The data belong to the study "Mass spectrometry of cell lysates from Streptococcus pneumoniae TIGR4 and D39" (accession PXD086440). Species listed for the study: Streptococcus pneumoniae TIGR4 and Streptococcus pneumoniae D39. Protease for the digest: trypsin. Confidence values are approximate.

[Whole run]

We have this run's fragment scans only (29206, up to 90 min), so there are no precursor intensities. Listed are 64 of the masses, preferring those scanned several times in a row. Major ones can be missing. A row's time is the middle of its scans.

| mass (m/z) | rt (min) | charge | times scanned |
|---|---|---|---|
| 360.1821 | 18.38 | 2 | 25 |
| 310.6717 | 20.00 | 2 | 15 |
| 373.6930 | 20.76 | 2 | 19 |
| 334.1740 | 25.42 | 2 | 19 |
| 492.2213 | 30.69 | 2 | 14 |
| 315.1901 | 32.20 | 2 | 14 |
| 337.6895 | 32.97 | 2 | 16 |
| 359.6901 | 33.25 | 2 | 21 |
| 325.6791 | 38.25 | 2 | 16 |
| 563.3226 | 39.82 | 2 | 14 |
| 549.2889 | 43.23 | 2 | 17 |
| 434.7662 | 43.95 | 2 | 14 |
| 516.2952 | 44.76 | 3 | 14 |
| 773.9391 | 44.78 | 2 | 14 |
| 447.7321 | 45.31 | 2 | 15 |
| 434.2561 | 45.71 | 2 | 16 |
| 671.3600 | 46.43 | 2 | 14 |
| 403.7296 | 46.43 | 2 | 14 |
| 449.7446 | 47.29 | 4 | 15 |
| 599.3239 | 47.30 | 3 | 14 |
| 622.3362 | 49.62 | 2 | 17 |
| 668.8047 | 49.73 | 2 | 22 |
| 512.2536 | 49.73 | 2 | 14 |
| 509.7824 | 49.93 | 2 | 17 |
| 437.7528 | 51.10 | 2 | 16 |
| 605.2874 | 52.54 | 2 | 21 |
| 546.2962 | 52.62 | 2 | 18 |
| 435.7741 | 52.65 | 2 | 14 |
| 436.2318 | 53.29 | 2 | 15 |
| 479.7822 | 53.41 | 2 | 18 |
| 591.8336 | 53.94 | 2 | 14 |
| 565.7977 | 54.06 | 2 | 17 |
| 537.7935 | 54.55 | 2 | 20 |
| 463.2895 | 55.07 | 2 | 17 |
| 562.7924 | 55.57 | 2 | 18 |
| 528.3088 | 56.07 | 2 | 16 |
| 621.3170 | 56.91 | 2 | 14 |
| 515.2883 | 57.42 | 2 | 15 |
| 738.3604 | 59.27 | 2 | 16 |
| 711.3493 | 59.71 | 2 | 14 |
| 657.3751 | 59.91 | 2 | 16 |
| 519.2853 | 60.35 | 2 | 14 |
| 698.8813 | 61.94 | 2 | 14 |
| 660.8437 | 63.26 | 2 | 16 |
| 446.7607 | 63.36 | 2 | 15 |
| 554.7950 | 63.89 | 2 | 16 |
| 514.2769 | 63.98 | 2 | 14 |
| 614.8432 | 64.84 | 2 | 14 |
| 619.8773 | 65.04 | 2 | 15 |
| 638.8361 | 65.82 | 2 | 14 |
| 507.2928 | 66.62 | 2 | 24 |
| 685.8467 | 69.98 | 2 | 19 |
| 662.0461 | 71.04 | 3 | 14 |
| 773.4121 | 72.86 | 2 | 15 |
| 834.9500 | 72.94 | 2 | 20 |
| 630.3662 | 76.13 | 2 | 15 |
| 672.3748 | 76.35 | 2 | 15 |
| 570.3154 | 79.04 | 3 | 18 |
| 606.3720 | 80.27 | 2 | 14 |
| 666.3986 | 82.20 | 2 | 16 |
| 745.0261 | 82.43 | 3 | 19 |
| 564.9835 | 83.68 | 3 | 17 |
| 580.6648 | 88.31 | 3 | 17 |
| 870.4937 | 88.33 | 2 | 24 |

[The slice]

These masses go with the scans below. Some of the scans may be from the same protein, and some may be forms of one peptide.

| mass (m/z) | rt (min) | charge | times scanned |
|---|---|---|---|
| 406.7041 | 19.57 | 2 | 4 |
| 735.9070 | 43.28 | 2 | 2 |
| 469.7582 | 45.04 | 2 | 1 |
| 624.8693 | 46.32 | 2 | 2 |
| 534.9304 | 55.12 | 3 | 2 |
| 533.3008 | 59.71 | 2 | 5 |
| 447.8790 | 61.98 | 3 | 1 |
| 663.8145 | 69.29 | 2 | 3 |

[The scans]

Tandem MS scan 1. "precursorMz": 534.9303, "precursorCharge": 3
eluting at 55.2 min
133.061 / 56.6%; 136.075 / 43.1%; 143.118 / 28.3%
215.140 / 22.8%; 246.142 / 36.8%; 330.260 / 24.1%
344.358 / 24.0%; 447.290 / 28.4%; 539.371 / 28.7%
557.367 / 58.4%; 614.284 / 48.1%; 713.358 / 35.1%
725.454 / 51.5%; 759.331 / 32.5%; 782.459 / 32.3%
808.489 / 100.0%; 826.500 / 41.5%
Assigned peaks: 136.075: Y immonium, 614.284: y6, 713.358: y7, 759.331: b7-18
Best match: QEGIEYGLVGSHDAK - 0.60
Source protein: peptidylprolyl isomerase (SPD_1367, A0A0H2ZLJ0), if the peptide is right

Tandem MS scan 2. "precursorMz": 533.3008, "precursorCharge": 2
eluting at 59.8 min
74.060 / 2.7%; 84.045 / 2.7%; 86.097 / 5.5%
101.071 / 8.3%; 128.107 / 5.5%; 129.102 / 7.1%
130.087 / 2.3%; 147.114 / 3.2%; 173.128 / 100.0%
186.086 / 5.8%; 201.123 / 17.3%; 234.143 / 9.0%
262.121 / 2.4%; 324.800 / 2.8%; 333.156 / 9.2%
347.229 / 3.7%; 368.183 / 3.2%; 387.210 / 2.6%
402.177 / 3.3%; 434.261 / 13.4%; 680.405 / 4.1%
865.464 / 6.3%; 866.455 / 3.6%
Assigned peaks: 74.060: a1, 86.097: L/I immonium, 129.102: y1-18, 130.087: y1-17, 147.114: y1, 173.128: a2, 186.086: internal AN, 201.123: b2, 234.143: y2, 262.121: internal NF, 333.156: internal ANF, 347.229: y3, 434.261: y4, 680.405: y6, 865.464: y8
Best match: TVANFVSLSK - 0.99
Source protein: peptidylprolyl isomerase (SPD_1367, A0A0H2ZLJ0)

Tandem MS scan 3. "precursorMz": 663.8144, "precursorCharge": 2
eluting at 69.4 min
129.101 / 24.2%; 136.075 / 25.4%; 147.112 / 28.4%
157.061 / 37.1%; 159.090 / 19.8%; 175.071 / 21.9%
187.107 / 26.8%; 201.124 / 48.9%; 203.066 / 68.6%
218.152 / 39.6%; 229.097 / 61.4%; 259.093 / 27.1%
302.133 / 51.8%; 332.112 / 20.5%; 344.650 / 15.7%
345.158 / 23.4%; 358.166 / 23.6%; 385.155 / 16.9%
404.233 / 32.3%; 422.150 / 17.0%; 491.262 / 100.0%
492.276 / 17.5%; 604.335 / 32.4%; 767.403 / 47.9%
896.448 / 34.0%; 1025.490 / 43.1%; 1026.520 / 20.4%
Assigned peaks: 129.101: y1-18, 136.075: Y immonium, 147.112: y1, 159.090: W immonium, 175.071: a2, 201.124: y2-17, 203.066: b2, 218.152: y2, 259.093: internal EE, 302.133: b3, 404.233: y3, 491.262: y4, 604.335: y5, 767.403: y6, 896.448: y7, 1025.490: y8
Best match: SDVEEYISWAK - 0.99
Source protein: a variant or close relative of peptidylprolyl isomerase (SPD_1367, A0A0H2ZLJ0)

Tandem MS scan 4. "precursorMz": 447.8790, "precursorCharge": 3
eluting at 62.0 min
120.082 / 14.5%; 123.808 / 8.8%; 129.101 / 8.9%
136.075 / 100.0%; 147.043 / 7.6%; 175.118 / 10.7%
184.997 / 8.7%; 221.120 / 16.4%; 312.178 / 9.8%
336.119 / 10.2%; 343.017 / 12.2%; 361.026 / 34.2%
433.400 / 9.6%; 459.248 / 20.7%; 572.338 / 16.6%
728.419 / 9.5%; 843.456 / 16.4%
Assigned peaks: 120.082: F immonium, 136.075: Y immonium, 175.118: y1, 312.178: y2, 336.119: b3, 459.248: y3, 572.338: y4, 728.419: y6, 843.456: y7
Best match: DGYYDGVIFHR - 0.99
Source protein: peptidylprolyl isomerase (SPD_1367, A0A0H2ZLJ0)

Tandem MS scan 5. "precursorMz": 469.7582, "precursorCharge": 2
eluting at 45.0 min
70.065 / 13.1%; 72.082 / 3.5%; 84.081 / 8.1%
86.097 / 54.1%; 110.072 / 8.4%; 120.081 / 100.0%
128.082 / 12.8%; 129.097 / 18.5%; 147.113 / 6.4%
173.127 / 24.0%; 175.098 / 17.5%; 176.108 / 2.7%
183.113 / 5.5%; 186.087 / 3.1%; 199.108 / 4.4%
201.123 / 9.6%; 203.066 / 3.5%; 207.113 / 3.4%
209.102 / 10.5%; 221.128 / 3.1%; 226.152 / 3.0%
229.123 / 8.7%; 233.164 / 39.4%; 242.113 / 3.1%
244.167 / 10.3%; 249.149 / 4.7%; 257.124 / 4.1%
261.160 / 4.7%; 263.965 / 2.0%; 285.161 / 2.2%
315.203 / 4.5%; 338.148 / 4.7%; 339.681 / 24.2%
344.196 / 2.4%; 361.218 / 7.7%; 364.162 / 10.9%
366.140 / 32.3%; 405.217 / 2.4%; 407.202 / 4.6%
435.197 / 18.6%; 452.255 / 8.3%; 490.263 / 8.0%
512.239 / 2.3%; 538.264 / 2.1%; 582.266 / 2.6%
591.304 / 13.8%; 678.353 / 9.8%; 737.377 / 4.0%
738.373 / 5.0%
Assigned peaks: 70.065: P immonium, 84.081: K-17 immonium, 86.097: L/I immonium, 110.072: H immonium, 120.081: F immonium, 147.113: y1, 209.102: internal HA, 233.164: a2, 244.167: y2, 261.160: b2, 315.203: y3, 338.148: internal EHA, 339.681: y6^2, 364.162: internal PEH, 435.197: internal PEHA, 452.255: y4, 678.353: y6
Best match: LFPEHAPK - 0.99
Source protein: peptidylprolyl isomerase (SPD_1367, A0A0H2ZLJ0)

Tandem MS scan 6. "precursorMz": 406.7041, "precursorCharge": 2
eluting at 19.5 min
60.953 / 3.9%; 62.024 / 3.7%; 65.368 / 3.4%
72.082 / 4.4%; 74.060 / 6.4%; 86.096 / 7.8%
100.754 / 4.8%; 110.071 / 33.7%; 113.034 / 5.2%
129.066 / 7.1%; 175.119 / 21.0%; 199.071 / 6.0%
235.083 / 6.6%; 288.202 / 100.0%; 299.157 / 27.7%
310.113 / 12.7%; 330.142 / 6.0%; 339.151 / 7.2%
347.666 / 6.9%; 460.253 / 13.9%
Assigned peaks: 74.060: a1, 86.096: L/I immonium, 110.071: H immonium, 175.119: y1, 199.071: b2-17, 288.202: y2, 299.157: y5^2, 310.113: internal HGD, 347.666: y6-17^2, 460.253: y4
Best match: TNHGDLR - 0.95
Source protein: peptidylprolyl isomerase (SPD_1367, A0A0H2ZLJ0)

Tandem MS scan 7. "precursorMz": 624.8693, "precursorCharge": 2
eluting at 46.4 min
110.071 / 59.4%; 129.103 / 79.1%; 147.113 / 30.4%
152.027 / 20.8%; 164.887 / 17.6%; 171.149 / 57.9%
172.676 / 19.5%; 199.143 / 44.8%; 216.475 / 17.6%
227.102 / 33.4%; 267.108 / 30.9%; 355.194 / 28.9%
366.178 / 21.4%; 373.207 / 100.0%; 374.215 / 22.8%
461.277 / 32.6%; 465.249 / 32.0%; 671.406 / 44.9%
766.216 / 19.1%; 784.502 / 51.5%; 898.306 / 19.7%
Assigned peaks: 110.071: H immonium, 129.103: y1-18, 147.113: y1, 171.149: a2, 199.143: b2, 227.102: internal PE, 267.108: internal EH, 355.194: y3-18, 366.178: internal VEH, 373.207: y3, 461.277: y8^2, 465.249: b4, 671.406: y6
Best match: VVEHLGLKPEK - 0.99
Source protein: peptidylprolyl isomerase (SPD_1367, A0A0H2ZLJ0)

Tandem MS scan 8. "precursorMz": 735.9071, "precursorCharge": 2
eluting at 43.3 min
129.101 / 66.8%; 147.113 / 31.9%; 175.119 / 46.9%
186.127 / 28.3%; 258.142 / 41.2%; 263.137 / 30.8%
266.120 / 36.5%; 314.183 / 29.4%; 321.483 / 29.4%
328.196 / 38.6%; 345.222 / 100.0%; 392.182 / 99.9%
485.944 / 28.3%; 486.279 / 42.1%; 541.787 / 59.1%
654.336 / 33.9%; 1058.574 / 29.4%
Assigned peaks: 129.101: y1-18, 147.113: y1, 186.127: b2, 258.142: y2-18, 314.183: b3, 541.787: b9^2, 654.336: b11-17^2, 1058.574: y8
Best match: KGQVIYQHQIEK - 0.90
Source protein: peptidylprolyl isomerase (SPD_1367, A0A0H2ZLJ0)

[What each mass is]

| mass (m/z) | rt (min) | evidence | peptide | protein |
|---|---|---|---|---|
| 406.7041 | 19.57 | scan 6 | TNHGDLR | peptidylprolyl isomerase (A0A0H2ZLJ0) |
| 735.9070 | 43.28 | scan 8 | KGQVIYQHQIEK | peptidylprolyl isomerase (A0A0H2ZLJ0) |
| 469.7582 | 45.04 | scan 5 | LFPEHAPK | peptidylprolyl isomerase (A0A0H2ZLJ0) |
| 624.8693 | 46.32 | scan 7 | VVEHLGLKPEK | peptidylprolyl isomerase (A0A0H2ZLJ0) |
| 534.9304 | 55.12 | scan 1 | QEGIEYGLVGSHDAK (uncertain) | peptidylprolyl isomerase (A0A0H2ZLJ0), if the peptide is right |
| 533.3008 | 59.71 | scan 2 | TVANFVSLSK | peptidylprolyl isomerase (A0A0H2ZLJ0) |
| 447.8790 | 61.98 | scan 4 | DGYYDGVIFHR | peptidylprolyl isomerase (A0A0H2ZLJ0) |
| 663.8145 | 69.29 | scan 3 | SDVEEYISWAK | a variant or close relative of peptidylprolyl isomerase (A0A0H2ZLJ0) |

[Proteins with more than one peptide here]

- Scans 2, 3, 4, 5, 6, 7 and 8: 7 peptides of peptidylprolyl isomerase (SPD_1367, A0A0H2ZLJ0) or of its close relatives. Scan 1 may belong here too.